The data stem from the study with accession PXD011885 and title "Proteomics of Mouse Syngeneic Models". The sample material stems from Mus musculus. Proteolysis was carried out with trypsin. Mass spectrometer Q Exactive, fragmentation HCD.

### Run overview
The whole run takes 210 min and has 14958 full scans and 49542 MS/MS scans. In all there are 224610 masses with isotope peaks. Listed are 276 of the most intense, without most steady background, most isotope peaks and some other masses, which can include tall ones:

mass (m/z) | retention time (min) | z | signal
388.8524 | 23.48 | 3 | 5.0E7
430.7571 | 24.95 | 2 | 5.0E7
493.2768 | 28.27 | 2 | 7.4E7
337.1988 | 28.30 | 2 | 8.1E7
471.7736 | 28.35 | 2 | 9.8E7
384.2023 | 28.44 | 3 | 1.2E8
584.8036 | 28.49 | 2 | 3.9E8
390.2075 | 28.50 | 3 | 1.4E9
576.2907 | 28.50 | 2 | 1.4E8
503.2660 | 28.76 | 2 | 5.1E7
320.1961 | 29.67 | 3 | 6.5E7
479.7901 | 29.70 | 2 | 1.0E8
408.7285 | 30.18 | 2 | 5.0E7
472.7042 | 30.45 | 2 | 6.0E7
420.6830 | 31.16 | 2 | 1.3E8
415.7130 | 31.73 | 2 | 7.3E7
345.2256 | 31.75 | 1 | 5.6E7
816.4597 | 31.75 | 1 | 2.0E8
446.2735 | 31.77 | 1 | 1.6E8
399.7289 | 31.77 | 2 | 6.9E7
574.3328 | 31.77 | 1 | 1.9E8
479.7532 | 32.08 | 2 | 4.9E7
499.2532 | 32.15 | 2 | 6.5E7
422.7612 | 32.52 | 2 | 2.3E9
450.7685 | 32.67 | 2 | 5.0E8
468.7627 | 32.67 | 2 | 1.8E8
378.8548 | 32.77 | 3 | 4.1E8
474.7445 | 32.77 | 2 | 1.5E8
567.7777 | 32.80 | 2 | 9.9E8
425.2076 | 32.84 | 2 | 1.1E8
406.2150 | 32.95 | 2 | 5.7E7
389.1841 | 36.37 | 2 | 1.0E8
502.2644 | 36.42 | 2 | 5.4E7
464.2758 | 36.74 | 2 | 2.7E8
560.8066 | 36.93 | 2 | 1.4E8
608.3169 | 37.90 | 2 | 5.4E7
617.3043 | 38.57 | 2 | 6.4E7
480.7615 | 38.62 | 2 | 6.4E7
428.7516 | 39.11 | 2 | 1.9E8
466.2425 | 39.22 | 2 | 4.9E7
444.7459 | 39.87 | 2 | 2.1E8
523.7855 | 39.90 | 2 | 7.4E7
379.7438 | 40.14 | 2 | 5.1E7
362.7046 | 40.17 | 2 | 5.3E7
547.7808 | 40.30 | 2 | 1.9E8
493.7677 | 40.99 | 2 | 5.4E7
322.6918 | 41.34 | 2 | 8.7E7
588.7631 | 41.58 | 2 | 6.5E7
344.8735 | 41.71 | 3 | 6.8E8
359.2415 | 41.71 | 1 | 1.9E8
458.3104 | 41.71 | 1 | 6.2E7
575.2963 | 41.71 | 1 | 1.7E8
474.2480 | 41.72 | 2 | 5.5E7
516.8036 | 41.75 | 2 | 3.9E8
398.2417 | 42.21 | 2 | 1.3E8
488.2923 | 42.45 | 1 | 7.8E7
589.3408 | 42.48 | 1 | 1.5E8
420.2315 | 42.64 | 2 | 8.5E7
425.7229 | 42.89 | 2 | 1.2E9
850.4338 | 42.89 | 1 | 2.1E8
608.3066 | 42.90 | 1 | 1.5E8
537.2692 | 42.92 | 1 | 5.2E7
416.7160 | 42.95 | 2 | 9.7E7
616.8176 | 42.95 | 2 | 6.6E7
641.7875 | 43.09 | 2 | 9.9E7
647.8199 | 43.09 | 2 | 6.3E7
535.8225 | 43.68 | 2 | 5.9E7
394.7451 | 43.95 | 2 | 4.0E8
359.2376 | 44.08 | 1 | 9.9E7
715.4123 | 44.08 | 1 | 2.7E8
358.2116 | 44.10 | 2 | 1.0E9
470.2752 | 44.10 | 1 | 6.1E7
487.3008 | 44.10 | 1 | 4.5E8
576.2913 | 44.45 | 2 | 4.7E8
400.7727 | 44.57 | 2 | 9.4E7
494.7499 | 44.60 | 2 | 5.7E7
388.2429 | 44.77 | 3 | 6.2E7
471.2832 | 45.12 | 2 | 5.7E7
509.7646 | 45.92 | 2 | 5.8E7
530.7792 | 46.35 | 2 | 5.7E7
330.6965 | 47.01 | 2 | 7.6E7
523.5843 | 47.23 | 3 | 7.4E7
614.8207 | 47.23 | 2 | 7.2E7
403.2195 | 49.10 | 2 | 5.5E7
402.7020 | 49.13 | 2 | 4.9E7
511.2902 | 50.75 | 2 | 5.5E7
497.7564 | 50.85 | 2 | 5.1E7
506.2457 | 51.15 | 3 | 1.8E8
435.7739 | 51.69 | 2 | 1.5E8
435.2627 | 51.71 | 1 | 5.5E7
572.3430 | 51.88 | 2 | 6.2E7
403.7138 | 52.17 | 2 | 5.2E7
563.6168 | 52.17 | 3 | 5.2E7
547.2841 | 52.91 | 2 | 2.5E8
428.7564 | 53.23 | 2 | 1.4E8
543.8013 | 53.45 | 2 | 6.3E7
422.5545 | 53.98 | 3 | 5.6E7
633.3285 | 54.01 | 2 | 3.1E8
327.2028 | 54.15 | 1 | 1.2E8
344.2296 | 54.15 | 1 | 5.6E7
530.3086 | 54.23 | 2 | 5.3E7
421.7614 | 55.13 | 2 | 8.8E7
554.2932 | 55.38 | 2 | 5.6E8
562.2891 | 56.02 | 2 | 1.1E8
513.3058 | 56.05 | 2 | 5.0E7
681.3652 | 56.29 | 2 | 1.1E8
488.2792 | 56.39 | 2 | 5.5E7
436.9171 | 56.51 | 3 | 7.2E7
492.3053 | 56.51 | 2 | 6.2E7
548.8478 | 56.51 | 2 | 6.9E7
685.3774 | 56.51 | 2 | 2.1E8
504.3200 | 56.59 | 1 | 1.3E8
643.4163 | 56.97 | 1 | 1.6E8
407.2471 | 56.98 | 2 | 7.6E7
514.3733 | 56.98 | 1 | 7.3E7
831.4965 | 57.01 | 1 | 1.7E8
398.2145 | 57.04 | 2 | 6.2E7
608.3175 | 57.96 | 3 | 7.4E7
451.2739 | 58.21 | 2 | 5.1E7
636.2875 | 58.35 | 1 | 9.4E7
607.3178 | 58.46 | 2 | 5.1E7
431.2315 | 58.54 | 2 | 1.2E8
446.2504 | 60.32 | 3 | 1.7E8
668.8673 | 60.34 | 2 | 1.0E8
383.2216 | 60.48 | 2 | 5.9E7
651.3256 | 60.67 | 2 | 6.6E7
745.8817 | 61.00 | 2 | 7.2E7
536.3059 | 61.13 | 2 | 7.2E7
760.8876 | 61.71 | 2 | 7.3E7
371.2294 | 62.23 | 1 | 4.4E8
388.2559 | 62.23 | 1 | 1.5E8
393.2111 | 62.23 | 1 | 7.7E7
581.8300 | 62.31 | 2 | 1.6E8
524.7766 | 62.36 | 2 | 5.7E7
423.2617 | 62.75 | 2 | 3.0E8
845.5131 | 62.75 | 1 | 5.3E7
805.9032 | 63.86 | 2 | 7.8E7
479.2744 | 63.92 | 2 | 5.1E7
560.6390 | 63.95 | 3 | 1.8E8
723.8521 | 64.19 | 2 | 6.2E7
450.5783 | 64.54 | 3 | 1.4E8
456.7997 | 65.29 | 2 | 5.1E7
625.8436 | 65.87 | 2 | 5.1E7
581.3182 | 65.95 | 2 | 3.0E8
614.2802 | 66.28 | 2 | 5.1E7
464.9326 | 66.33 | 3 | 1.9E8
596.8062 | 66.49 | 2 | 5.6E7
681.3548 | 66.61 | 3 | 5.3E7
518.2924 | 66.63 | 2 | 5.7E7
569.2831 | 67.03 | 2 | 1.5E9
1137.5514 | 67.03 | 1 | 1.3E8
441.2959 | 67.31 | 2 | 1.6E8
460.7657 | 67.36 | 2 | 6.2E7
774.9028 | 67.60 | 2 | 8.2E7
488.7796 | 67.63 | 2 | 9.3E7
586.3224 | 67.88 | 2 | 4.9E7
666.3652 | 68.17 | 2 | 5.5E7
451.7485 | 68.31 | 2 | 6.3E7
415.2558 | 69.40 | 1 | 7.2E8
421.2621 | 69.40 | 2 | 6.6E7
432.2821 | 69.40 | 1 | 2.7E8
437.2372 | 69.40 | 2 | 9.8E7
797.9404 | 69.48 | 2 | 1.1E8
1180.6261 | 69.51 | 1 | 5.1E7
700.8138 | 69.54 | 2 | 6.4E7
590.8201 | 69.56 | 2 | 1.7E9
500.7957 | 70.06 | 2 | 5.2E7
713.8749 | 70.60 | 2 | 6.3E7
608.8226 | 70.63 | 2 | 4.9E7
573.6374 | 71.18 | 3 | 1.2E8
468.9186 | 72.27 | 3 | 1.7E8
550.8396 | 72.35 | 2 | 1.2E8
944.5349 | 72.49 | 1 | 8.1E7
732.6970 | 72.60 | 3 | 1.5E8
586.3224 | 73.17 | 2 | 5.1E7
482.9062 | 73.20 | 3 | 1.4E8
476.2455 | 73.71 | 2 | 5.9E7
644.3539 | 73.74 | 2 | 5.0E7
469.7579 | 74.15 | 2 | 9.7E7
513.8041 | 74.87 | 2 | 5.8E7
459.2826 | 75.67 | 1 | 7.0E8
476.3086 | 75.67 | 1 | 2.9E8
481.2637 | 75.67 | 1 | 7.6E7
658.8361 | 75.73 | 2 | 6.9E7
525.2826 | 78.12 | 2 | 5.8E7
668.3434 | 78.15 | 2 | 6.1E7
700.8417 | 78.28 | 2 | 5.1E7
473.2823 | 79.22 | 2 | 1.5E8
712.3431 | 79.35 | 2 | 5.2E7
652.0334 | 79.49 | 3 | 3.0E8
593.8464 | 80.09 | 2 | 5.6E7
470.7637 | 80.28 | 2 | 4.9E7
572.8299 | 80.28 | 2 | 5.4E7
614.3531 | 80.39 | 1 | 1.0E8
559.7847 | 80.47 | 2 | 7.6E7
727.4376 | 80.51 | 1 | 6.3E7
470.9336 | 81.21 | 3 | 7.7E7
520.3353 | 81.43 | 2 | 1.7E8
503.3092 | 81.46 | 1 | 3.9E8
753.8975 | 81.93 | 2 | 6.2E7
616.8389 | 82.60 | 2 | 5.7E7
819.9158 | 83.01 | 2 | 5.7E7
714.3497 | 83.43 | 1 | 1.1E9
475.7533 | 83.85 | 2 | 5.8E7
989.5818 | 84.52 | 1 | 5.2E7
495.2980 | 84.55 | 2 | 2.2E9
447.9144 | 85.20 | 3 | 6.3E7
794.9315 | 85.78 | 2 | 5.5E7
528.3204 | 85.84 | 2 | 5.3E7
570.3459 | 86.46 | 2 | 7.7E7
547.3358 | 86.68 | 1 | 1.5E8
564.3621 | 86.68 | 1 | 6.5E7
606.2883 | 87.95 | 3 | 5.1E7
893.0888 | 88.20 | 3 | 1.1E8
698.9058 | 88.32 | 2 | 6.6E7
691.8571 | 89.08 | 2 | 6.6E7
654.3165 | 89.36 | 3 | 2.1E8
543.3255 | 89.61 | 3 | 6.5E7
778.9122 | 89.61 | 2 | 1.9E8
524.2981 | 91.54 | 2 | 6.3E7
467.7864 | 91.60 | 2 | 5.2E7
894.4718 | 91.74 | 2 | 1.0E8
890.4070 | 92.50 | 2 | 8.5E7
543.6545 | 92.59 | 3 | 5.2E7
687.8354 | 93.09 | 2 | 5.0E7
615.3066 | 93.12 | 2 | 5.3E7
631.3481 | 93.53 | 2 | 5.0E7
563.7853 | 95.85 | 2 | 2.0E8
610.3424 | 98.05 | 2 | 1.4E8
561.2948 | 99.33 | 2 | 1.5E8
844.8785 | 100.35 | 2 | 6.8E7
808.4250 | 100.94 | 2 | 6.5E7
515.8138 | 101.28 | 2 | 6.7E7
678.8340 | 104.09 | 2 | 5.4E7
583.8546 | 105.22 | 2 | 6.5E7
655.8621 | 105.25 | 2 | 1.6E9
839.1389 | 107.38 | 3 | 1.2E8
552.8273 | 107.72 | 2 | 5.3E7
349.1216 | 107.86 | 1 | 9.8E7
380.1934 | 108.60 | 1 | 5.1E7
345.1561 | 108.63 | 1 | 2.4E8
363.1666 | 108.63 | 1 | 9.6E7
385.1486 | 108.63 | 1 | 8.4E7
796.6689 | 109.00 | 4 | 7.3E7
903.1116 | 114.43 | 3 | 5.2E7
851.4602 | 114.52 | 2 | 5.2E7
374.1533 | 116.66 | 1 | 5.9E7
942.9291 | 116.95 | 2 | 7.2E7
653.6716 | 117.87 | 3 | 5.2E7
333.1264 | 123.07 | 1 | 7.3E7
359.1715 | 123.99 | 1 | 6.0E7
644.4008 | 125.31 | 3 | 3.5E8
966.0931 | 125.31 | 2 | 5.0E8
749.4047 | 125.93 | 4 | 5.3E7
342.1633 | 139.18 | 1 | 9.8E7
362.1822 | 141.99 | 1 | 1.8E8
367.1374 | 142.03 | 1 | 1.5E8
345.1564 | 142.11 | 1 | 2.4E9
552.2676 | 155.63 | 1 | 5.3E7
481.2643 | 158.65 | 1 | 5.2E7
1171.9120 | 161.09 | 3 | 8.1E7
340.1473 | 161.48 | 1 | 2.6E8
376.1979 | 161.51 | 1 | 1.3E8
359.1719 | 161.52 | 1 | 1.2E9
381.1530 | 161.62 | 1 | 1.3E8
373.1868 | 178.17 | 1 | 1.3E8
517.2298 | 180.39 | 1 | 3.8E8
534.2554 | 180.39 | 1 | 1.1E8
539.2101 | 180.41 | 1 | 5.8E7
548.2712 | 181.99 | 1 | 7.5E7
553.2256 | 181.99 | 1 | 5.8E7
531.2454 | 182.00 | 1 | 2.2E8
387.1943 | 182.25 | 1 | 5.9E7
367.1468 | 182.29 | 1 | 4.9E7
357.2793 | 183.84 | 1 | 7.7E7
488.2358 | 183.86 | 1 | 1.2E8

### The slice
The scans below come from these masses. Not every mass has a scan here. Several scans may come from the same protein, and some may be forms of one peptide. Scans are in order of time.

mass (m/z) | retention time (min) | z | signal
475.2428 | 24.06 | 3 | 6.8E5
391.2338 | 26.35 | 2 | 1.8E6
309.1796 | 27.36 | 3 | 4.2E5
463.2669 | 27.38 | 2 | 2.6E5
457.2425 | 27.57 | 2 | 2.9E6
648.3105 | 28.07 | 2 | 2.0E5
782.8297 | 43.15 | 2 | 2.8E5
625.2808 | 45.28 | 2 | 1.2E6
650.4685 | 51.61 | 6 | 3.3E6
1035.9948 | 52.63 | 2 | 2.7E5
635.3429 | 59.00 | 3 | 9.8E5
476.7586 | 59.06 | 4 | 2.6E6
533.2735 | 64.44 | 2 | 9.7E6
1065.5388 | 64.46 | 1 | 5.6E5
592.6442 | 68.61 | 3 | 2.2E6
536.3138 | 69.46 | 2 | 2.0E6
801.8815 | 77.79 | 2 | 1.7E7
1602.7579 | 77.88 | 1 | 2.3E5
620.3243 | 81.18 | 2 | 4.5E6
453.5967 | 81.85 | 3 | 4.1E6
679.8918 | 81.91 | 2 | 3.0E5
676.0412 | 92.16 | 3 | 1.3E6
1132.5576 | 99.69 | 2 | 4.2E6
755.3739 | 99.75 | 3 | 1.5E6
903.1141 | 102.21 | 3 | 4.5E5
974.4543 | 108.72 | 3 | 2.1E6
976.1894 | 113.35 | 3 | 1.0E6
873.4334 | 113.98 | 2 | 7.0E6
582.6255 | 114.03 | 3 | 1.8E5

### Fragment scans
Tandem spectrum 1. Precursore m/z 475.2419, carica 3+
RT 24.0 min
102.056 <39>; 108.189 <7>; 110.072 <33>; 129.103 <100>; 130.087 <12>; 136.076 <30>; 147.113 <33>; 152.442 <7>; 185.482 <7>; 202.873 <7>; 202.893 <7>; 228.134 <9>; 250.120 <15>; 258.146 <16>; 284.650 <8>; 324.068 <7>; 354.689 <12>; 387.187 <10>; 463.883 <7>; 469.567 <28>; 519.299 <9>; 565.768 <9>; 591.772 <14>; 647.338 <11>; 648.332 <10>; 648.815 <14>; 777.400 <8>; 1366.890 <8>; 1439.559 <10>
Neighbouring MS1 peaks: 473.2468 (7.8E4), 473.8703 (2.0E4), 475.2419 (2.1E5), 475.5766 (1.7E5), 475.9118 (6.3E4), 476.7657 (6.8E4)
ID: KLNYEENKEEK
Chance of being right: 0.99
Explained peaks: 102.06 = imm E, 129.10 = y(1)-H2O, 130.09 = y(1)-NH3, 136.08 = imm Y, 147.11 = y(1), 258.15 = y(2)-H2O, 387.19 = y(3)-H2O, 469.57 = prec-NH3 3+, 519.30 = b(4), 565.77 = b(9)-H2O 2+, 591.77 = y(9) 2+, 647.34 = y(5), 648.33 = b(5)

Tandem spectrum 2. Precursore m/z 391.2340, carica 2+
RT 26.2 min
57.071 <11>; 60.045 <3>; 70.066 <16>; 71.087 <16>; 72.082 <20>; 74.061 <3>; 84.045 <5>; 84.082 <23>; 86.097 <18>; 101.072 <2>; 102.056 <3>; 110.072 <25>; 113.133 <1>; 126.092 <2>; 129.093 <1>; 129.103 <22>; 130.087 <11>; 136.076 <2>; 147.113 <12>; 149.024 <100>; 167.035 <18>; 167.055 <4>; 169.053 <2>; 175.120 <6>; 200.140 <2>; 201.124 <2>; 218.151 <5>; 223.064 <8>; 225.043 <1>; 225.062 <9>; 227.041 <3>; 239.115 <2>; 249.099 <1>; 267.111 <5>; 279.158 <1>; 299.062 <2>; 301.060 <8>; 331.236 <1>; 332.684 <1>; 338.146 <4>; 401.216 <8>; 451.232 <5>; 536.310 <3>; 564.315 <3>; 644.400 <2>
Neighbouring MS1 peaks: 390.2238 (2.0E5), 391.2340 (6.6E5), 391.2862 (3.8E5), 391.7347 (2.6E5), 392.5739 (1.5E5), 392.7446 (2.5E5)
ID: HEALLAK
Chance of being right: 0.99
Explained peaks: 84.05 = imm E-H2O, 84.08 = imm K-NH3, 86.10 = imm L/I, 102.06 = imm E, 110.07 = imm H, 129.10 = y(1)-H2O, 130.09 = y(1)-NH3, 147.11 = y(1), 200.14 = y(2)-H2O, 201.12 = y(2)-NH3, 218.15 = y(2), 239.12 = a(2), 249.10 = b(2)-H2O, 267.11 = b(2), 331.24 = y(3), 338.15 = b(3), 451.23 = b(4), 564.32 = b(5), 644.40 = y(6)

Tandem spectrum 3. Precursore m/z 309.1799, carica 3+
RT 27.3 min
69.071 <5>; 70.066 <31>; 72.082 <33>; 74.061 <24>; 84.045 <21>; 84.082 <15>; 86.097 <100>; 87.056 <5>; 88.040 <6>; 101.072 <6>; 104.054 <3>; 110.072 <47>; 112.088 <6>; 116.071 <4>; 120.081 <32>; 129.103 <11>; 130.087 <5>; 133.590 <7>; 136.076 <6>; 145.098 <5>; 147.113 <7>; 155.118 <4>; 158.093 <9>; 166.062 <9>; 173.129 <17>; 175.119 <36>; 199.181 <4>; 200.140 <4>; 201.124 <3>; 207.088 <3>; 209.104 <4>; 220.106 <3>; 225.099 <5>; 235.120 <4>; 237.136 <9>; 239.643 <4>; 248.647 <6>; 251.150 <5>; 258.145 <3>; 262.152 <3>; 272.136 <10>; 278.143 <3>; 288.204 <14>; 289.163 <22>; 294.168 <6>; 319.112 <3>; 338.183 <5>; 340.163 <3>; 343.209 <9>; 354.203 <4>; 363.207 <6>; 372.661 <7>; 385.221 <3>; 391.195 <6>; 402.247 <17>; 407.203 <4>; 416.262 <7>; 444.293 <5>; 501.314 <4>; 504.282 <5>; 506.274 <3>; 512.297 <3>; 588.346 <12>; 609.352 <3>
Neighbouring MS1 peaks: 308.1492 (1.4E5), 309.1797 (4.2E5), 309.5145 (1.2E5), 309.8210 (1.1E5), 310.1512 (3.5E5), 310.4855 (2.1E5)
ID: TVHSVINR
Chance of being right: 0.95
Not ruled out: TVHSVLNR, 0.05
Mass alone cannot separate the I and L versions.
Explained peaks (top candidate): 72.08 = imm V, 74.06 = a(1), 86.10 = imm L/I, 87.06 = imm N, 110.07 = imm H, 112.09 = imm R-NH3, 158.09 = y(1)-NH3, 173.13 = a(2), 175.12 = y(1), 201.12 = b(2), 207.09 = int(HS-H2O), 225.10 = int(HS), 237.14 = int(VH), 272.14 = y(2)-NH3, 289.16 = y(2), 338.18 = b(3), 354.20 = y(6)-H2O 2+, 363.21 = y(6) 2+, 385.22 = y(3)-NH3, 402.25 = y(3), 407.20 = b(4)-H2O, 501.31 = y(4), 506.27 = b(5)-H2O, 588.35 = y(5)

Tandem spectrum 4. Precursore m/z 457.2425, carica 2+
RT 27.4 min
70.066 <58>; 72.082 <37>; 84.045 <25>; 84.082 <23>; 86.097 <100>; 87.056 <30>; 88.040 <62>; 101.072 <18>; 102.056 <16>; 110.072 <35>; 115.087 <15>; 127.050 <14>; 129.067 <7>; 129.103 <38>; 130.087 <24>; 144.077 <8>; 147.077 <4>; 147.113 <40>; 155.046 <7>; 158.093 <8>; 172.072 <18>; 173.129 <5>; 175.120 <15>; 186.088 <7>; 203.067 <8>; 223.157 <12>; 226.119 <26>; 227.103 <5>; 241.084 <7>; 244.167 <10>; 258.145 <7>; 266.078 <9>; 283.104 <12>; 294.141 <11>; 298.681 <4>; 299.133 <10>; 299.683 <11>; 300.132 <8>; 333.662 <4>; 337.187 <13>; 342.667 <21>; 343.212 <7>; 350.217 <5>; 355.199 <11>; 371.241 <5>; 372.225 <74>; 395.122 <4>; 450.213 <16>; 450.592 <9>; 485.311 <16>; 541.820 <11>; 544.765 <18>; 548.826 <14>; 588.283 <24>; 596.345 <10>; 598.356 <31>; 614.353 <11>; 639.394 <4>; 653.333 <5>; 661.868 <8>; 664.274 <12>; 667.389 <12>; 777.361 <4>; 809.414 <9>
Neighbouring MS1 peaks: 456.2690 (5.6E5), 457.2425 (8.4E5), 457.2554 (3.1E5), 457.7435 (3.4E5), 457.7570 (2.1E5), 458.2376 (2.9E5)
ID: NGQELPQK
Chance of being right: 0.99
Explained peaks: 70.07 = imm P, 84.05 = imm E-H2O, 84.08 = imm K-NH3, 86.10 = imm L/I, 87.06 = a(1), 101.07 = imm Q, 102.06 = imm E, 129.10 = y(1)-H2O, 130.09 = y(1)-NH3, 144.08 = a(2), 147.11 = y(1), 155.05 = b(2)-NH3, 172.07 = b(2), 258.15 = y(2)-NH3, 283.10 = b(3)-NH3, 300.13 = b(3), 355.20 = y(3)-NH3, 372.23 = y(3), 485.31 = y(4), 596.35 = y(5)-H2O, 614.35 = y(5)

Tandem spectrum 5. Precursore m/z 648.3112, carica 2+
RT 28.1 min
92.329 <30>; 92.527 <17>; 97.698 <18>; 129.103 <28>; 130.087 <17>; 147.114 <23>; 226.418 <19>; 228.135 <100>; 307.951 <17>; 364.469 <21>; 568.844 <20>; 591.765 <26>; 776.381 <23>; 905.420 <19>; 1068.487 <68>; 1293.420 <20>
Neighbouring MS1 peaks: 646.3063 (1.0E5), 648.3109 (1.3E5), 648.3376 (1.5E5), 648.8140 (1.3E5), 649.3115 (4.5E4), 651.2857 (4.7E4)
ID: LNYEENKEEK
Chance of being right: 0.99
Explained peaks: 129.10 = y(1)-H2O, 130.09 = y(1)-NH3, 147.11 = y(1), 228.14 = b(2), 591.77 = y(9) 2+, 776.38 = y(6), 905.42 = y(7), 1068.49 = y(8)

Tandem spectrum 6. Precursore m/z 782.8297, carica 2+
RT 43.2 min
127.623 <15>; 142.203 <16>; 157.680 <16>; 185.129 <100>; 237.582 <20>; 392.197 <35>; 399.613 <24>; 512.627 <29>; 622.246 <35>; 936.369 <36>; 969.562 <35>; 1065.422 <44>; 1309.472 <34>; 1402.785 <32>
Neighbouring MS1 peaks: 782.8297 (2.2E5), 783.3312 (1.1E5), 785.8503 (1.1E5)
ID: LAADEEENADN(deam)NMK
Chance of being right: 0.80
Not ruled out: LAADEEENADNN(deam)MK, 0.10; anything else, 0.10
Positional isomers that this scan does not fully resolve.
Explained peaks (top candidate): 185.13 = b(2), 392.20 = y(3), 622.25 = y(5), 936.37 = y(8), 1065.42 = y(9), 1309.47 = y(11)

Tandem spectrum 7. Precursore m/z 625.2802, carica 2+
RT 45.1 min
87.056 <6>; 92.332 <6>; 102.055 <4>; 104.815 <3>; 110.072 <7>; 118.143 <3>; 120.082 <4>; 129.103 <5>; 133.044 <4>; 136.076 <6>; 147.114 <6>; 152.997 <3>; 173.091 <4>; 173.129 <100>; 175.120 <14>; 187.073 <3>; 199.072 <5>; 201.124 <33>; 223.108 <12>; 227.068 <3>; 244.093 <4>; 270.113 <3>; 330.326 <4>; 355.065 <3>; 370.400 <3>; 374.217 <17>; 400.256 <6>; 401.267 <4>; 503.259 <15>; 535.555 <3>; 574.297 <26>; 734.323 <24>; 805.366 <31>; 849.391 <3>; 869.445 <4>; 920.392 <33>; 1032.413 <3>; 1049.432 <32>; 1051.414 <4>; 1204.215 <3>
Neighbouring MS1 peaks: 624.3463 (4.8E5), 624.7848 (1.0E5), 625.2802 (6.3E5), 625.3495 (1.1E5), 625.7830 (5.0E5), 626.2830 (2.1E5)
ID: SLEDAC(cam)AEAQR
Chance of being right: 0.99
Explained peaks: 102.06 = imm E, 133.04 = imm C(cam), 173.13 = a(2), 175.12 = y(1), 187.07 = int(DA), 201.12 = b(2), 374.22 = y(3), 503.26 = y(4), 574.30 = y(5), 734.32 = y(6), 805.37 = y(7), 920.39 = y(8), 1032.41 = y(9)-NH3, 1049.43 = y(9)

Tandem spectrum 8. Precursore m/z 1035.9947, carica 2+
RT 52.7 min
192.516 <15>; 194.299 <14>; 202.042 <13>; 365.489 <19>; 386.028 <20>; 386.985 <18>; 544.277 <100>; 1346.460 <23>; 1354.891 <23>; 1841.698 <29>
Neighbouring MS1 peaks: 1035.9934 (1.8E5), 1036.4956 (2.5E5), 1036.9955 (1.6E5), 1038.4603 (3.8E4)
ID: not identified

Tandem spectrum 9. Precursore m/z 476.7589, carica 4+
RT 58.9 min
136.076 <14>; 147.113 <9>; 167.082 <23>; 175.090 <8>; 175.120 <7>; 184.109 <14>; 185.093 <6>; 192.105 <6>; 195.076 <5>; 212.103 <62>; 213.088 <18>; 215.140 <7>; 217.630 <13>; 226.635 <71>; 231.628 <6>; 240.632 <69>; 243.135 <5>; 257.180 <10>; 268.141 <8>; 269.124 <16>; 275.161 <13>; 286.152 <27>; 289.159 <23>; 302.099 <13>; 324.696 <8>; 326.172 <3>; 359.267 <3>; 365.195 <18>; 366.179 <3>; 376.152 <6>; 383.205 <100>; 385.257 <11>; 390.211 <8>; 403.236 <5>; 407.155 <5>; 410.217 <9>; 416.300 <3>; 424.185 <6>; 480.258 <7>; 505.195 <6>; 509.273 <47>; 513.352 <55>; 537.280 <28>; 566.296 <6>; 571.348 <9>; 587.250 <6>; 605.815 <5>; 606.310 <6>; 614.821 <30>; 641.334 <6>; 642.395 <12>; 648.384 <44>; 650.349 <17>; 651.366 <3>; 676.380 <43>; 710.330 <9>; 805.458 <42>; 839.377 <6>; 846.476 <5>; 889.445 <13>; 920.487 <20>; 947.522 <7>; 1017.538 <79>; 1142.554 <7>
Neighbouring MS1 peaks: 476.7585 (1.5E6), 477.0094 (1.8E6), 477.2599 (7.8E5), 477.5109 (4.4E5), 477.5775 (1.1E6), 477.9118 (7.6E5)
ID: ERPPPVPNPDYEPIRK
Chance of being right: 0.99
Explained peaks: 136.08 = imm Y, 147.11 = y(1), 184.11 = int(PN-CO), 185.09 = int(PD-CO), 192.11 = b(3) 2+, 212.10 = int(PN), 213.09 = int(PD), 231.63 = b(4)-H2O 2+, 240.63 = b(4) 2+, 257.18 = y(4) 2+, 268.14 = b(2)-H2O, 269.12 = b(2)-NH3, 286.15 = b(2), 289.16 = b(5) 2+, 365.20 = b(3)-H2O, 366.18 = b(3)-NH3, 376.15 = int(PDY), 383.21 = b(3), 403.24 = y(6) 2+, 410.22 = y(10) 3+, 416.30 = y(3), 424.19 = int(PNPD), 480.26 = b(4), 505.20 = int(PDYE), 509.27 = y(8) 2+, 513.35 = y(4), 566.30 = y(9) 2+, 587.25 = int(PNPDY), 605.82 = y(10)-H2O 2+, 606.31 = y(10)-NH3 2+, 614.82 = y(10) 2+, 642.40 = y(5), 648.38 = a(6), 676.38 = b(6), 805.46 = y(6), 920.49 = y(7), 1017.54 = y(8)
Probable co-eluting peptide: MASGHTFQPDLVK [z=3] - 359.27 = y(3), 571.35 = y(5), 846.48 = y(7), 947.52 = y(8)

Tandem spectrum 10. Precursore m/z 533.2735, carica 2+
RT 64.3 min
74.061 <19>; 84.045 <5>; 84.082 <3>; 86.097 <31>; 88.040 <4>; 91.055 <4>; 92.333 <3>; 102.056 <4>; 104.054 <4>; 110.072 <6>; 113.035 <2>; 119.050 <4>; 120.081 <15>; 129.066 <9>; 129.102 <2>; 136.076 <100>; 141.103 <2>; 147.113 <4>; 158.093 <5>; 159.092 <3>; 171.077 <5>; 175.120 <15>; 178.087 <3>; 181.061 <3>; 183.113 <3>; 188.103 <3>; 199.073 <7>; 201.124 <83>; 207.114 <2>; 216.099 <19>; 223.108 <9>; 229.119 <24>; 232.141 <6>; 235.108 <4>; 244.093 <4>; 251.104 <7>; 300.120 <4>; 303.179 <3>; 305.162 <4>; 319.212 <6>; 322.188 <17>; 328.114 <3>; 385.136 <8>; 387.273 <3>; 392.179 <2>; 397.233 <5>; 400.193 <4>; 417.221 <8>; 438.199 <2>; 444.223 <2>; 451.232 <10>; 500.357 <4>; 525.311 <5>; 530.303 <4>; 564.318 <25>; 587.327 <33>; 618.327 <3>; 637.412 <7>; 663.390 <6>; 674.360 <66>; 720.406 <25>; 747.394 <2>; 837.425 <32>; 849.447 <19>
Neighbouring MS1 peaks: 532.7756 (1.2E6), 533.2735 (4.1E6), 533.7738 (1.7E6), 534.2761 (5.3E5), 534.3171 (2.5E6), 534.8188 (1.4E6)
ID: DLYSGLNQR
Chance of being right: 0.99
Explained peaks: 84.05 = imm Q-NH3, 86.10 = imm L/I, 88.04 = a(1), 136.08 = imm Y, 158.09 = y(1)-NH3, 175.12 = y(1), 201.12 = a(2), 223.11 = int(YS-CO), 229.12 = b(2), 251.10 = int(YS), 303.18 = y(2), 392.18 = b(3), 400.19 = y(3)-NH3, 417.22 = y(3), 530.30 = y(4), 587.33 = y(5), 674.36 = y(6), 837.43 = y(7)

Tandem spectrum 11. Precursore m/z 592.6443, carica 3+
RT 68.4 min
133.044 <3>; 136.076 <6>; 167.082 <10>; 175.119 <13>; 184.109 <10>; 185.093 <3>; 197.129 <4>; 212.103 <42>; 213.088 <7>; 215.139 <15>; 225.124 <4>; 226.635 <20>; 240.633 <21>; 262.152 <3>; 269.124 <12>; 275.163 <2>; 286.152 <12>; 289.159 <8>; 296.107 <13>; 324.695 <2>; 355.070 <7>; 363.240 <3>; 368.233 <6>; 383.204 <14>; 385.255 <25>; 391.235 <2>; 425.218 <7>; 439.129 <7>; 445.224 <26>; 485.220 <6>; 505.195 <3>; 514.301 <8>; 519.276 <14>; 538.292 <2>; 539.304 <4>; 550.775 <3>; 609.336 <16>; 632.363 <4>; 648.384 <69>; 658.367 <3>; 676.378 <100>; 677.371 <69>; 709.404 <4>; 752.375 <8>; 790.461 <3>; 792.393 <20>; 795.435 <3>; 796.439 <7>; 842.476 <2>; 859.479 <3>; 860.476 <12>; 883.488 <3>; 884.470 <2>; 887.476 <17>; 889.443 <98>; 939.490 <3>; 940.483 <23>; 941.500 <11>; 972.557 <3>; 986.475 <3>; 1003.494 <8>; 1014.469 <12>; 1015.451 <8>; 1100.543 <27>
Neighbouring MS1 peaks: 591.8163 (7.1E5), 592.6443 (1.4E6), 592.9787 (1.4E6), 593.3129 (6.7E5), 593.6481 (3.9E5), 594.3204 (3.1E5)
Compared with scan 9, this peptide measures about 128.10 Da lighter. The peaks in common include scan 9's b(2), b(3), b(4) 2+, b(5) 2+ and b(6). Moved by the same mass: that scan's y(4) to 385.26 (y(3) here), y(5) to 514.30 (y(4) here), y(6) to 677.37 (y(5) here), y(7) to 792.39 (y(6) here), y(8) to 889.44 (y(7) here).
ID: ERPPPVPNPDYEPIR
Chance of being right: 0.99
Explained peaks: 136.08 = imm Y, 175.12 = y(1), 184.11 = int(PN-CO), 185.09 = int(PD-CO), 197.13 = int(PV), 212.10 = int(PN), 213.09 = int(PD), 240.63 = b(4) 2+, 269.12 = b(2)-NH3, 286.15 = b(2), 289.16 = b(5) 2+, 368.23 = y(3)-NH3, 383.20 = b(3), 385.26 = y(3), 391.24 = int(PPPV), 445.22 = y(7) 2+, 505.20 = int(PDYE), 514.30 = y(4), 550.78 = y(9) 2+, 648.38 = a(6), 658.37 = b(6)-H2O, 676.38 = b(6), 677.37 = y(5), 792.39 = y(6), 859.48 = a(8), 887.48 = b(8), 889.44 = y(7), 1003.49 = y(8), 1100.54 = y(9)
Probable co-eluting peptide: ELGSSVALYSR [z=2] - 262.15 = y(2), 425.22 = y(3), 609.34 = y(5), 795.44 = y(7), 939.49 = y(9)

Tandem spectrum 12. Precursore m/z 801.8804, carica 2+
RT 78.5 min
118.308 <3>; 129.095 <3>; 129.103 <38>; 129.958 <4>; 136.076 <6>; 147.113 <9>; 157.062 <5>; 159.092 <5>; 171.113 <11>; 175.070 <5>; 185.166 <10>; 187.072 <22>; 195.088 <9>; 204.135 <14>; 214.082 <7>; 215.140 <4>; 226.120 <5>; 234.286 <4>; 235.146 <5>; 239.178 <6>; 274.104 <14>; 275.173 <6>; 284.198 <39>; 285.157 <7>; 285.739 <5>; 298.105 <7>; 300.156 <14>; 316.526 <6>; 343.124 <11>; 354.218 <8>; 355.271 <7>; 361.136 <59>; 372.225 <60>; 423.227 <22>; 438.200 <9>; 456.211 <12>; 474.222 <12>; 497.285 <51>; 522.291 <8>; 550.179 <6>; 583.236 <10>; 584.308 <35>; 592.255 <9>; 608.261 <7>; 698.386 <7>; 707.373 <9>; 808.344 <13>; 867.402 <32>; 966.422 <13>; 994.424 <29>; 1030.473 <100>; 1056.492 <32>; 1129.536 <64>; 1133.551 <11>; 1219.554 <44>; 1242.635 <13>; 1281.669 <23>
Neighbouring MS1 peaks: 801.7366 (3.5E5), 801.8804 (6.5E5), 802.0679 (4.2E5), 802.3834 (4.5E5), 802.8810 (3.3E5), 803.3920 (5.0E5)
ID: SSGEIVYC(cam)GQVFEK
Chance of being right: 0.99
Explained peaks: 129.10 = y(1)-H2O, 136.08 = imm Y, 147.11 = y(1), 157.06 = b(2)-H2O, 175.07 = b(2), 214.08 = b(3)-H2O, 274.10 = int(SGE), 285.16 = int(GQV), 300.16 = int(GEI), 343.12 = b(4)-H2O, 361.14 = b(4), 423.23 = y(3), 456.21 = b(5)-H2O, 474.22 = b(5), 522.29 = y(4), 707.37 = y(6), 867.40 = y(7), 1030.47 = y(8), 1129.54 = y(9), 1242.64 = y(10)

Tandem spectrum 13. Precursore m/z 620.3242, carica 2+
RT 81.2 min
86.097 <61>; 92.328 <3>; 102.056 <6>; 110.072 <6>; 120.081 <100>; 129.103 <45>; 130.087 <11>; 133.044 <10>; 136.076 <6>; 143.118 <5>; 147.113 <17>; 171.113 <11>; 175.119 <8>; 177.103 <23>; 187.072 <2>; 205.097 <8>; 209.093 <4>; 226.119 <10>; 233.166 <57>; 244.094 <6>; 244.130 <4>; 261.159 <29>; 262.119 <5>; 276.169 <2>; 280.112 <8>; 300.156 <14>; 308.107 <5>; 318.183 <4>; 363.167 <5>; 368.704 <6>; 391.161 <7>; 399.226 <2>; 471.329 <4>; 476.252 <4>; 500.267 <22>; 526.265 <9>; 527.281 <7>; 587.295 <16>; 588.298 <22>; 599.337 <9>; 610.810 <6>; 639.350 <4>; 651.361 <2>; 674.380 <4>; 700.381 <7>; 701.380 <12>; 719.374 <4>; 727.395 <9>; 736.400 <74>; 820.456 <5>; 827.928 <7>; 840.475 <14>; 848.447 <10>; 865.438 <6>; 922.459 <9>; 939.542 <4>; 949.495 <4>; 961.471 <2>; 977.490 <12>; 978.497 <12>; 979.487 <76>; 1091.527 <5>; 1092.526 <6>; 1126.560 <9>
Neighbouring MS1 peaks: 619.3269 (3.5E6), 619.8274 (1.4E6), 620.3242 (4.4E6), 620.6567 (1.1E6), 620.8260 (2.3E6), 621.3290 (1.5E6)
ID: LFGGEPLSYTR
Chance of being right: 0.99
Explained peaks: 86.10 = imm L/I, 102.06 = imm E, 120.08 = imm F, 136.08 = imm Y, 175.12 = y(1), 177.10 = int(FG-CO), 187.07 = int(GE), 205.10 = int(FG), 233.17 = a(2), 244.09 = int(GGE), 261.16 = b(2), 262.12 = int(FGG), 276.17 = y(2), 318.18 = b(3), 368.70 = y(6) 2+, 391.16 = int(FGGE), 526.27 = y(4), 639.35 = y(5), 719.37 = y(6)-NH3, 736.40 = y(6), 865.44 = y(7), 922.46 = y(8), 961.47 = y(9)-H2O, 979.49 = y(9), 1126.56 = y(10)

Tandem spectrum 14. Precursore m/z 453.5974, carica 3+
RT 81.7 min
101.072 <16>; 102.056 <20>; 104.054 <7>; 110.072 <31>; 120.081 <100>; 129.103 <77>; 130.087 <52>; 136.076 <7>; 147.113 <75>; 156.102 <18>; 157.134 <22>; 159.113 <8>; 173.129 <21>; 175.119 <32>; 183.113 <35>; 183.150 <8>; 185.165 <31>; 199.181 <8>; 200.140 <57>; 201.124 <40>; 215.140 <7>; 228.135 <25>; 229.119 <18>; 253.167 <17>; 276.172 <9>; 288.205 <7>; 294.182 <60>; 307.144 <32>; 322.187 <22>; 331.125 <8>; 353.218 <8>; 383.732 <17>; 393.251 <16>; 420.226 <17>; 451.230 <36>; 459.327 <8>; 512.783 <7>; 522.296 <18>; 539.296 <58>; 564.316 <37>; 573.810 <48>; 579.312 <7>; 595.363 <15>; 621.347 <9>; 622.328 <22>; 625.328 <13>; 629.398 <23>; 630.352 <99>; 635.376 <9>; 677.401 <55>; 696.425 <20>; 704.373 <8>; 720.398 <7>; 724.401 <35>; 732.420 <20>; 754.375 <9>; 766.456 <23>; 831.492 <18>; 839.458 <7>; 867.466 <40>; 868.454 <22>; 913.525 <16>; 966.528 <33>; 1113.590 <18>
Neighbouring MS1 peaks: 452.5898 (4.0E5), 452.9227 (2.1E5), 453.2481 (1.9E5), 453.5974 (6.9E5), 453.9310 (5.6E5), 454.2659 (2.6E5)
ID: VLRPEELEVFK
Chance of being right: 0.99
Explained peaks: 102.06 = imm E, 120.08 = imm F, 129.10 = y(1)-H2O, 130.09 = y(1)-NH3, 147.11 = y(1), 185.17 = a(2), 276.17 = y(2)-H2O, 294.18 = y(2), 393.25 = y(3), 522.30 = y(4), 573.81 = y(9) 2+, 595.36 = b(5), 621.35 = y(10)-H2O 2+, 630.35 = y(10) 2+, 635.38 = y(5), 724.40 = b(6), 966.53 = b(8)

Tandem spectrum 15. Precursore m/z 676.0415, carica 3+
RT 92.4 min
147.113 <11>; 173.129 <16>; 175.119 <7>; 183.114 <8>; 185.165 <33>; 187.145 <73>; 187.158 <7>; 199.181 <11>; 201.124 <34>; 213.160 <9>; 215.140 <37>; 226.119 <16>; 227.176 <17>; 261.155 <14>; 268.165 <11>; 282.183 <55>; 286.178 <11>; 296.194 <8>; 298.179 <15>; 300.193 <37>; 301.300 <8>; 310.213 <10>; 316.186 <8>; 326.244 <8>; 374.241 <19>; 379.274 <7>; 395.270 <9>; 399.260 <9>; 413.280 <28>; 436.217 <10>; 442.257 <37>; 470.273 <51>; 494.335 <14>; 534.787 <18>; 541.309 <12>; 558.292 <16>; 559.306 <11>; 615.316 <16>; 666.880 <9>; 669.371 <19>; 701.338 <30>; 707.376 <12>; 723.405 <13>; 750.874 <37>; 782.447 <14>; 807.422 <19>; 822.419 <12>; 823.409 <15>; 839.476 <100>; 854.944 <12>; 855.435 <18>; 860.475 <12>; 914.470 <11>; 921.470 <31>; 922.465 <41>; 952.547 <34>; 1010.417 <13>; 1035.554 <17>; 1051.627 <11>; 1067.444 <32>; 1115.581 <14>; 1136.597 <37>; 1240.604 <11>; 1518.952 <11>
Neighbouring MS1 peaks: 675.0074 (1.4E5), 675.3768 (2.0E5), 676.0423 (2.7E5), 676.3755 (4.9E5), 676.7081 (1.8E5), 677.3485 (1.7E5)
ID: LSVILVGDNPASHSYVLNK
Chance of being right: 0.99
Explained peaks: 147.11 = y(1), 173.13 = a(2), 183.11 = b(2)-H2O, 201.12 = b(2), 261.16 = y(2), 282.18 = b(3)-H2O, 300.19 = b(3), 326.24 = int(VIL), 374.24 = y(3), 395.27 = b(4)-H2O, 413.28 = b(4), 558.29 = y(10) 2+, 615.32 = y(11) 2+, 701.34 = y(13) 2+, 723.41 = y(6), 750.87 = y(14) 2+, 807.42 = y(15) 2+, 854.94 = y(16)-H2O 2+, 855.44 = y(16)-NH3 2+, 860.48 = y(7), 1115.58 = y(10)

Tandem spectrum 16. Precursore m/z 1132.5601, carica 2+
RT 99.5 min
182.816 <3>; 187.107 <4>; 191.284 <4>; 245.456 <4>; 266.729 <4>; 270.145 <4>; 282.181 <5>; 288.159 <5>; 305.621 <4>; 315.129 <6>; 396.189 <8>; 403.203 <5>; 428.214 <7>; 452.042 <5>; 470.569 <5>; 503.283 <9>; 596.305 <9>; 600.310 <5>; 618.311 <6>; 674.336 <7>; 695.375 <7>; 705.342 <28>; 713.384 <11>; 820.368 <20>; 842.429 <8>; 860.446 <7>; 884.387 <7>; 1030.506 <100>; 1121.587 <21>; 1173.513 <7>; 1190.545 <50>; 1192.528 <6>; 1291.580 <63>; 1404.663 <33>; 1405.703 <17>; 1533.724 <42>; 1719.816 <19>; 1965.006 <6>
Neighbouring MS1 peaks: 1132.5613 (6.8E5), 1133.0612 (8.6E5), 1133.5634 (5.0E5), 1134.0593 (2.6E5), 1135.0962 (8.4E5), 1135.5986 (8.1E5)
ID: VSISGTSVELTC(cam)PLDSDENLK
Chance of being right: 0.99
Explained peaks: 187.11 = b(2), 282.18 = b(3)-H2O, 503.28 = y(4), 600.31 = y(5)-H2O, 618.31 = y(5), 705.34 = y(6), 713.38 = b(8)-H2O, 820.37 = y(7), 842.43 = b(9)-H2O, 860.45 = b(9), 1030.51 = y(9), 1173.51 = y(10)-NH3, 1190.55 = y(10), 1291.58 = y(11), 1404.66 = y(12), 1533.72 = y(13), 1719.82 = y(15)

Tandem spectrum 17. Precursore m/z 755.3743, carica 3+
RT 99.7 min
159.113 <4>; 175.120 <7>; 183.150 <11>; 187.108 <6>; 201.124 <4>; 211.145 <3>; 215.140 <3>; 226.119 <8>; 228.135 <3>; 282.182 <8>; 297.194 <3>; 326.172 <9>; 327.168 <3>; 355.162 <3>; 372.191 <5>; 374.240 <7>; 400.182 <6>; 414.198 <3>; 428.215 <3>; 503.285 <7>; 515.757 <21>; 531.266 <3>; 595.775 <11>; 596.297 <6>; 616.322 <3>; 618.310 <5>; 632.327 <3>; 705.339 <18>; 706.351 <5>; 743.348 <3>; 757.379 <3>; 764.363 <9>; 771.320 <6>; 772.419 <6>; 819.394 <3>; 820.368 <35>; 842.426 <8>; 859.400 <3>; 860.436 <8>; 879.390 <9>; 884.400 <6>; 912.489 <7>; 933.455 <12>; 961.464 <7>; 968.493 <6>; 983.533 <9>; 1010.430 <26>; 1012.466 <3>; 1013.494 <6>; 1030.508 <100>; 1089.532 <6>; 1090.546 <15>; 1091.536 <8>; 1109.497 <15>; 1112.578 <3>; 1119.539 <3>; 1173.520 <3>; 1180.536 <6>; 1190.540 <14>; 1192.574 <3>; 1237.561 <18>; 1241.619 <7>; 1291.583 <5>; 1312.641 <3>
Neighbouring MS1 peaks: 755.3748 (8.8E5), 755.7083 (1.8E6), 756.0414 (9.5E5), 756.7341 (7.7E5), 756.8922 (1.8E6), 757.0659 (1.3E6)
The same neutral mass as scan 16, in a different charge state and at about the same time. Shared peaks include that scan's b(9), y(4), y(5), y(6), y(7), y(9), y(10) and y(11).
ID: VSISGTSVELTC(cam)PLDSDENLK
Chance of being right: 0.99
Explained peaks: 159.11 = a(2), 183.15 = int(PL-CO), 187.11 = b(2), 201.12 = int(SI), 211.15 = int(PL), 215.14 = int(LT), 228.14 = int(NL), 282.18 = b(3)-H2O, 326.17 = int(PLD), 374.24 = y(3), 503.29 = y(4), 515.76 = y(9) 2+, 595.78 = y(10) 2+, 618.31 = y(5), 632.33 = b(7), 705.34 = y(6), 820.37 = y(7), 842.43 = b(9)-H2O, 860.44 = b(9), 933.46 = y(8), 1030.51 = y(9), 1173.52 = y(10)-NH3, 1190.54 = y(10), 1291.58 = y(11)

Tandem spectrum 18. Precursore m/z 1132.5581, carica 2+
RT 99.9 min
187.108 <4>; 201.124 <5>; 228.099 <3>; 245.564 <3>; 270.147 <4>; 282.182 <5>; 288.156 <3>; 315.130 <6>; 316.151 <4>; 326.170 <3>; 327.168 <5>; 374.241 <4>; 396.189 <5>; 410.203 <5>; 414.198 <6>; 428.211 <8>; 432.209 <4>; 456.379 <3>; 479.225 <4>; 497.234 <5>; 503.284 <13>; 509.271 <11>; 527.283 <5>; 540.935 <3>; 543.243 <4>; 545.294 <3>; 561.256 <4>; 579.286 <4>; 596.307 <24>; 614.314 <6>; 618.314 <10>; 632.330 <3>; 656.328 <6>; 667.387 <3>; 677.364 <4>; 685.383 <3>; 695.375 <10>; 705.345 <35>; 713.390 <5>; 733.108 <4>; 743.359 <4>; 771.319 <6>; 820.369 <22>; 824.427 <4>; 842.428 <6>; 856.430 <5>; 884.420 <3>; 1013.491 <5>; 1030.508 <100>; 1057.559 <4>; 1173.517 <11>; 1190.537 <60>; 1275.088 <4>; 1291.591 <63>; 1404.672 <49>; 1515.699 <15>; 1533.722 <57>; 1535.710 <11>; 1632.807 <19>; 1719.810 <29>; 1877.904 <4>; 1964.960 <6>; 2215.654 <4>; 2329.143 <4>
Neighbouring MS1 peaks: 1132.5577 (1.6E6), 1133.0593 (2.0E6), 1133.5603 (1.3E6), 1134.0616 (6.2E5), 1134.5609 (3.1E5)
Same neutral mass as scan 17, at another charge and at about the same time. Recurring here: that scan's y(3), y(4), y(5), y(6), y(7), y(9), y(10) and y(11).
ID: VSISGTSVELTC(cam)PLDSDENLK
Chance of being right: 0.99
Explained peaks: 187.11 = b(2), 201.12 = int(SI), 270.15 = int(SIS-H2O), 282.18 = b(3)-H2O, 288.16 = int(SIS), 316.15 = int(SVE), 326.17 = int(PLD), 374.24 = y(3), 503.28 = y(4), 527.28 = b(6)-H2O, 545.29 = b(6), 614.31 = b(7)-H2O, 618.31 = y(5), 632.33 = b(7), 705.35 = y(6), 713.39 = b(8)-H2O, 820.37 = y(7), 842.43 = b(9)-H2O, 1013.49 = y(9)-NH3, 1030.51 = y(9), 1173.52 = y(10)-NH3, 1190.54 = y(10), 1291.59 = y(11), 1404.67 = y(12), 1515.70 = y(13)-H2O, 1533.72 = y(13), 1632.81 = y(14), 1719.81 = y(15), 1877.90 = y(17)

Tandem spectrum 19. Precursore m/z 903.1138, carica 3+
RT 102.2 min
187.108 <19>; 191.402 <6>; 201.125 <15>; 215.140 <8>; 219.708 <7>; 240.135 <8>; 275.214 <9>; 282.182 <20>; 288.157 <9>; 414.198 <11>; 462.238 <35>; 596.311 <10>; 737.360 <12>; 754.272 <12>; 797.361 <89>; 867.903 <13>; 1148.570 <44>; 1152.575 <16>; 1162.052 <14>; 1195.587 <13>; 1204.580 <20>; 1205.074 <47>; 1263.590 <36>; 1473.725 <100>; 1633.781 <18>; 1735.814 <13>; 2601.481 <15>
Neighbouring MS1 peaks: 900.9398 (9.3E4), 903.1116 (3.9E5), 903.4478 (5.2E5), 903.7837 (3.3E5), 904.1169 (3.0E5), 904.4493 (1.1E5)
Against scan 16, the neutral mass is about 443.21 Da heavier. Shared peaks include scan 16's b(2). Moved by the same mass: that scan's y(6) to 1148.57 (y(9) here), y(7) to 1263.59 (y(10) here), y(9) to 1473.73 (y(12) here), y(10) to 1633.78 (y(13) here).
ID: VSISGTSVELTC(cam)PLDSDENLKWEK
Chance of being right: 0.90
Explained peaks: 187.11 = b(2), 201.13 = int(SI), 215.14 = int(LT), 282.18 = b(3)-H2O, 288.16 = int(SIS), 462.24 = y(3), 737.36 = y(12) 2+, 867.90 = y(14) 2+, 1148.57 = y(9), 1204.58 = y(21) 2+, 1205.07 = y(21) 2+ 13C, 1263.59 = y(10), 1473.73 = y(12), 1633.78 = y(13)

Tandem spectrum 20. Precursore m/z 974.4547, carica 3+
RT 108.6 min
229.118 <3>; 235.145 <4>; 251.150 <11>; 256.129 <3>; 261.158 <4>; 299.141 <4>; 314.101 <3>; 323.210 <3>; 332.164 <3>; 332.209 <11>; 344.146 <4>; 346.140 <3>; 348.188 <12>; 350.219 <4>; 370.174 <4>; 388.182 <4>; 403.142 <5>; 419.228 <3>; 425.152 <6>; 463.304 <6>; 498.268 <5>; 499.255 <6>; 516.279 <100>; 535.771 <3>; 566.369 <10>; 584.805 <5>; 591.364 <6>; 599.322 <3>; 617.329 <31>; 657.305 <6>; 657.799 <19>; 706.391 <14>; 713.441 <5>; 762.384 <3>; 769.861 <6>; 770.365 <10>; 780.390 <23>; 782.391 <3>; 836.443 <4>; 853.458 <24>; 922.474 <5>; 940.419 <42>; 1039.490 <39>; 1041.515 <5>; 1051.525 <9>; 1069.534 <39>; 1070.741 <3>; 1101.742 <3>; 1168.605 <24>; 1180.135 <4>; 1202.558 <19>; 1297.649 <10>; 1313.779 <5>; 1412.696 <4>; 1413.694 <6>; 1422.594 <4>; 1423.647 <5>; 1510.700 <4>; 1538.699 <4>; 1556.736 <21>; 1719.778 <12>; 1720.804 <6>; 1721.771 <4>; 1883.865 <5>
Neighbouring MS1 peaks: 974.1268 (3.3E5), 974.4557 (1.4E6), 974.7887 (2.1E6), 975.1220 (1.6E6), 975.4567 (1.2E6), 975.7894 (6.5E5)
ID: HLVLQDFSEVEDSGYYVC(cam)YTPASNK
Chance of being right: 0.99
Explained peaks: 229.12 = int(EV), 251.15 = b(2), 256.13 = int(PAS), 261.16 = y(2), 332.21 = b(3)-H2O, 344.15 = int(VED), 348.19 = y(3), 350.22 = b(3), 370.17 = int(PASN), 419.23 = y(4), 425.15 = int(C(cam)YT), 463.30 = b(4), 498.27 = y(5)-H2O, 499.26 = y(5)-NH3, 516.28 = y(5), 584.81 = b(10) 2+, 591.36 = b(5), 599.32 = y(6)-H2O, 617.33 = y(6), 706.39 = b(6), 762.38 = y(7)-H2O, 769.86 = b(14)-H2O 2+, 770.37 = b(14)-NH3 2+, 780.39 = y(7), 836.44 = b(7)-NH3, 853.46 = b(7), 922.47 = b(8)-H2O, 940.42 = y(8), 1039.49 = y(9), 1051.53 = b(9)-H2O, 1069.53 = b(9), 1168.61 = b(10), 1202.56 = y(10), 1297.65 = b(11), 1538.70 = b(14)-H2O, 1556.74 = b(14), 1719.78 = b(15)

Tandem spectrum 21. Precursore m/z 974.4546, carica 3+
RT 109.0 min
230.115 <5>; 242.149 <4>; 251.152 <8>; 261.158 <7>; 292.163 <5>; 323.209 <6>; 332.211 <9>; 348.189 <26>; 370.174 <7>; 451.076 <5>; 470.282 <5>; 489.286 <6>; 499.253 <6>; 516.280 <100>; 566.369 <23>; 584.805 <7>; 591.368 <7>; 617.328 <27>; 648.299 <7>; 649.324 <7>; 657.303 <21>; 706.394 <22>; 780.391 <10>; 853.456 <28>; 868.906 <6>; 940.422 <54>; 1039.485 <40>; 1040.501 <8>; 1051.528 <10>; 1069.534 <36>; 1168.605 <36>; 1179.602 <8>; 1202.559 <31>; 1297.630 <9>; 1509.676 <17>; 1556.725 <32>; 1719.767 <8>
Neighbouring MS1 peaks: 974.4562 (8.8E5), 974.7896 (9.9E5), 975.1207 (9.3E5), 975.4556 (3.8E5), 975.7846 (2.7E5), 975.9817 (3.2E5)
The same precursor as scan 20 and at about the same time. Recurring here: that scan's y(2), y(3), y(5), y(6), y(7), y(8), y(9) and y(10).
ID: HLVLQDFSEVEDSGYYVC(cam)YTPASNK
Chance of being right: 0.99
Explained peaks: 242.15 = int(LQ), 251.15 = b(2), 261.16 = y(2), 332.21 = b(3)-H2O, 348.19 = y(3), 370.17 = int(PASN), 499.25 = y(5)-NH3, 516.28 = y(5), 584.81 = b(10) 2+, 591.37 = b(5), 617.33 = y(6), 649.32 = b(11) 2+, 706.39 = b(6), 780.39 = y(7), 853.46 = b(7), 940.42 = y(8), 1039.49 = y(9), 1051.53 = b(9)-H2O, 1069.53 = b(9), 1168.61 = b(10), 1202.56 = y(10), 1297.63 = b(11), 1509.68 = y(13), 1556.73 = b(14), 1719.77 = b(15)

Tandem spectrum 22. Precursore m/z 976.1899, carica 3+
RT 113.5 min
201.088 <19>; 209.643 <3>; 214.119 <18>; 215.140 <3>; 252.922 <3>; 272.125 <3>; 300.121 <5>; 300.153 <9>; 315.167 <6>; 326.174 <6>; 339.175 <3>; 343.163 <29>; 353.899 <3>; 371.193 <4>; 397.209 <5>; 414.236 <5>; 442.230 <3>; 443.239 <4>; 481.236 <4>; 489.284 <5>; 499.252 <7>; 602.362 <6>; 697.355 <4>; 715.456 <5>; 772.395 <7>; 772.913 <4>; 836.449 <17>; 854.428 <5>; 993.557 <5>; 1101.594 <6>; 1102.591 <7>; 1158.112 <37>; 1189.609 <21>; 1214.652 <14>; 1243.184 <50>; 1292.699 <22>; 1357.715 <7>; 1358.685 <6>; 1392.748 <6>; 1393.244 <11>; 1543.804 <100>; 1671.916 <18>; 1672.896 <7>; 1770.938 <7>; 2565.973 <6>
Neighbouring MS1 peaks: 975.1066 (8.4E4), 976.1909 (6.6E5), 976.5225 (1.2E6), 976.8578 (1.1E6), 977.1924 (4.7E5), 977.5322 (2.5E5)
ID: AAAEVGINSETIVKPASVSEEELLNSIR
Chance of being right: 0.99
Explained peaks: 201.09 = int(AE), 214.12 = b(3), 215.14 = int(TI), 272.13 = int(AAE), 315.17 = a(4), 343.16 = b(4), 371.19 = int(AAEV), 414.24 = y(7)-NH3 2+, 442.23 = b(5), 481.24 = b(6)-H2O, 489.28 = y(4), 499.25 = b(6), 602.36 = y(5), 715.46 = y(6), 772.40 = y(14) 2+, 836.45 = y(15) 2+, 1102.59 = y(9), 1158.11 = y(21) 2+, 1189.61 = y(10), 1214.65 = y(22) 2+, 1243.18 = y(23) 2+, 1292.70 = y(24) 2+, 1357.72 = y(12)-H2O, 1358.69 = y(12)-NH3, 1392.75 = y(26) 2+, 1393.24 = y(26) 2+ 13C, 1543.80 = y(14), 1671.92 = y(15), 1770.94 = y(16)

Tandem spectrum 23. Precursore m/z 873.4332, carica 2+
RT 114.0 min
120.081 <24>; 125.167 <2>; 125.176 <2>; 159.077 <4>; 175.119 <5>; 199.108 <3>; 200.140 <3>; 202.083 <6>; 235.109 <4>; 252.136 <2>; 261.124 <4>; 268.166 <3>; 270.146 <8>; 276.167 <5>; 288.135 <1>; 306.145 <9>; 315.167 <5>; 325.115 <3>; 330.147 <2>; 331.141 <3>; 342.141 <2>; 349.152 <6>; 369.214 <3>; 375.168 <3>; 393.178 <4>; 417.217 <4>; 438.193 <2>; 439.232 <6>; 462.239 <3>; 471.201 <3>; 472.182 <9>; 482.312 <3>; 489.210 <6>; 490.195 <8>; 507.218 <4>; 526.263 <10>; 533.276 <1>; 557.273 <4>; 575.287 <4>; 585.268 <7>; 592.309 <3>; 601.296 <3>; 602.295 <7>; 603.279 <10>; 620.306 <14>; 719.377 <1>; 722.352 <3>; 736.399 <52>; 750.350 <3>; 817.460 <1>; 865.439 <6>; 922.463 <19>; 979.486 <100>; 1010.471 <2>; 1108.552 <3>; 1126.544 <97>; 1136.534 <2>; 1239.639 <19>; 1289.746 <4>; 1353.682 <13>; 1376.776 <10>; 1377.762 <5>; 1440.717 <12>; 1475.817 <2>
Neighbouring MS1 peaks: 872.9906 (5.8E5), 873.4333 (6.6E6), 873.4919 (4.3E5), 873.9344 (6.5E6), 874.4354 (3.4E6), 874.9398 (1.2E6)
Relative to scan 13, this peptide measures about 506.22 Da heavier. Shared peaks include scan 13's y(1), y(2), y(4), y(6), y(7), y(8), y(9) and y(10).
ID: SAFSNLFGGEPLSYTR
Chance of being right: 0.99
Explained peaks: 120.08 = imm F, 159.08 = b(2), 175.12 = y(1), 202.08 = int(SN), 235.11 = int(FS), 276.17 = y(2), 288.14 = b(3)-H2O, 306.15 = b(3), 315.17 = int(SNL), 331.14 = int(FSN-H2O), 349.15 = int(FSN), 375.17 = b(4)-H2O, 393.18 = b(4), 439.23 = y(3), 462.24 = int(FSNL), 489.21 = b(5)-H2O, 490.20 = b(5)-NH3, 507.22 = b(5), 526.26 = y(4), 592.31 = a(6), 602.30 = b(6)-H2O, 603.28 = b(6)-NH3, 620.31 = b(6), 719.38 = y(6)-NH3, 736.40 = y(6), 750.35 = b(7)-NH3, 865.44 = y(7), 922.46 = y(8), 979.49 = y(9), 1108.55 = y(10)-H2O, 1126.54 = y(10), 1239.64 = y(11), 1353.68 = y(12), 1440.72 = y(13)
Probable co-eluting peptide: TPAVSYPLVTSFPPLR [z=2] - 199.11 = b(2), 270.15 = b(3), 369.21 = b(4), 482.31 = y(4), 817.46 = y(7)

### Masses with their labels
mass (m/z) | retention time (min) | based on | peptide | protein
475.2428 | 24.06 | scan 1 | KLNYEENKEEK | Smc2
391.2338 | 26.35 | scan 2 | HEALLAK | Smc2
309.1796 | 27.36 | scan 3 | TVHSVINR | Galnt1 (or a close relative)
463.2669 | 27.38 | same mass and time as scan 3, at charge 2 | TVHSVINR | Galnt1 (or a close relative)
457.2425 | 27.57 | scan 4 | NGQELPQK | Cd3e
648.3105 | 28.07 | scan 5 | LNYEENKEEK | Smc2
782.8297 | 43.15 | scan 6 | LAADEEENADN(deam)NMK (site uncertain) | Tfrc
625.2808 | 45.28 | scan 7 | SLEDAC(cam)AEAQR | Smc2
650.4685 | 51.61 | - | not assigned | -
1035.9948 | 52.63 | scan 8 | not assigned | -
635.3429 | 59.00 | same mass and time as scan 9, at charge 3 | ERPPPVPNPDYEPIRK | Cd3e
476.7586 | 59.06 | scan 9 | ERPPPVPNPDYEPIRK | Cd3e
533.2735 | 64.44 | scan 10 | DLYSGLNQR | Cd3e
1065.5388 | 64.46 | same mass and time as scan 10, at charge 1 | DLYSGLNQR | Cd3e
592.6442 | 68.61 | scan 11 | ERPPPVPNPDYEPIR | Cd3e
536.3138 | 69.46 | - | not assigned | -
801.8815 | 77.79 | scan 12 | SSGEIVYC(cam)GQVFEK | Rpl18a
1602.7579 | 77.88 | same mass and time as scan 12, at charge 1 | SSGEIVYC(cam)GQVFEK | Rpl18a
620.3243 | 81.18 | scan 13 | LFGGEPLSYTR | Tfrc
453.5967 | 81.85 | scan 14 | VLRPEELEVFK | Mthfd2
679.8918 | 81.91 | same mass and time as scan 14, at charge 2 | VLRPEELEVFK | Mthfd2
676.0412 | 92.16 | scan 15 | LSVILVGDNPASHSYVLNK | Mthfd2
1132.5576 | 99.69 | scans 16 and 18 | VSISGTSVELTC(cam)PLDSDENLK | Cd3e
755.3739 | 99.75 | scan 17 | VSISGTSVELTC(cam)PLDSDENLK | Cd3e
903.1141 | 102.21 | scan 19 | VSISGTSVELTC(cam)PLDSDENLKWEK | Cd3e
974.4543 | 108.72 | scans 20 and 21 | HLVLQDFSEVEDSGYYVC(cam)YTPASNK | Cd3e
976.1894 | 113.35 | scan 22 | AAAEVGINSETIVKPASVSEEELLNSIR | Mthfd2
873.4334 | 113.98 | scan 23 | SAFSNLFGGEPLSYTR | Tfrc
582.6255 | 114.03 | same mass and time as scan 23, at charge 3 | SAFSNLFGGEPLSYTR | Tfrc

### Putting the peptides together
- Scans 1, 2, 5 and 7: 4 peptides of Structural maintenance of chromosomes protein 2 (Smc2, Q8CG48). These scans cover residues 298-308, 467-477 and 496-502 of its 1191 residues.
- Scans 4, 9, 10, 11, 16, 17, 18, 19, 20 and 21: 7 peptides of T-cell surface glycoprotein CD3 epsilon chain (Cd3e, P22646). These scans cover residues 31-62, 66-90, 160-175 and 179-187 of its 189 residues.
- Scans 6, 13 and 23: 3 peptides of Transferrin receptor protein 1 (Tfrc, Q62351). These scans cover residues 7-22 and 40-53 of its 763 residues.
- Scans 14, 15 and 22: 3 peptides of Bifunctional methylenetetrahydrofolate dehydrogenase/cyclohydrolase, mitochondrial (Mthfd2, P18155). These scans cover residues 70-88, 91-118 and 331-341 of its 350 residues.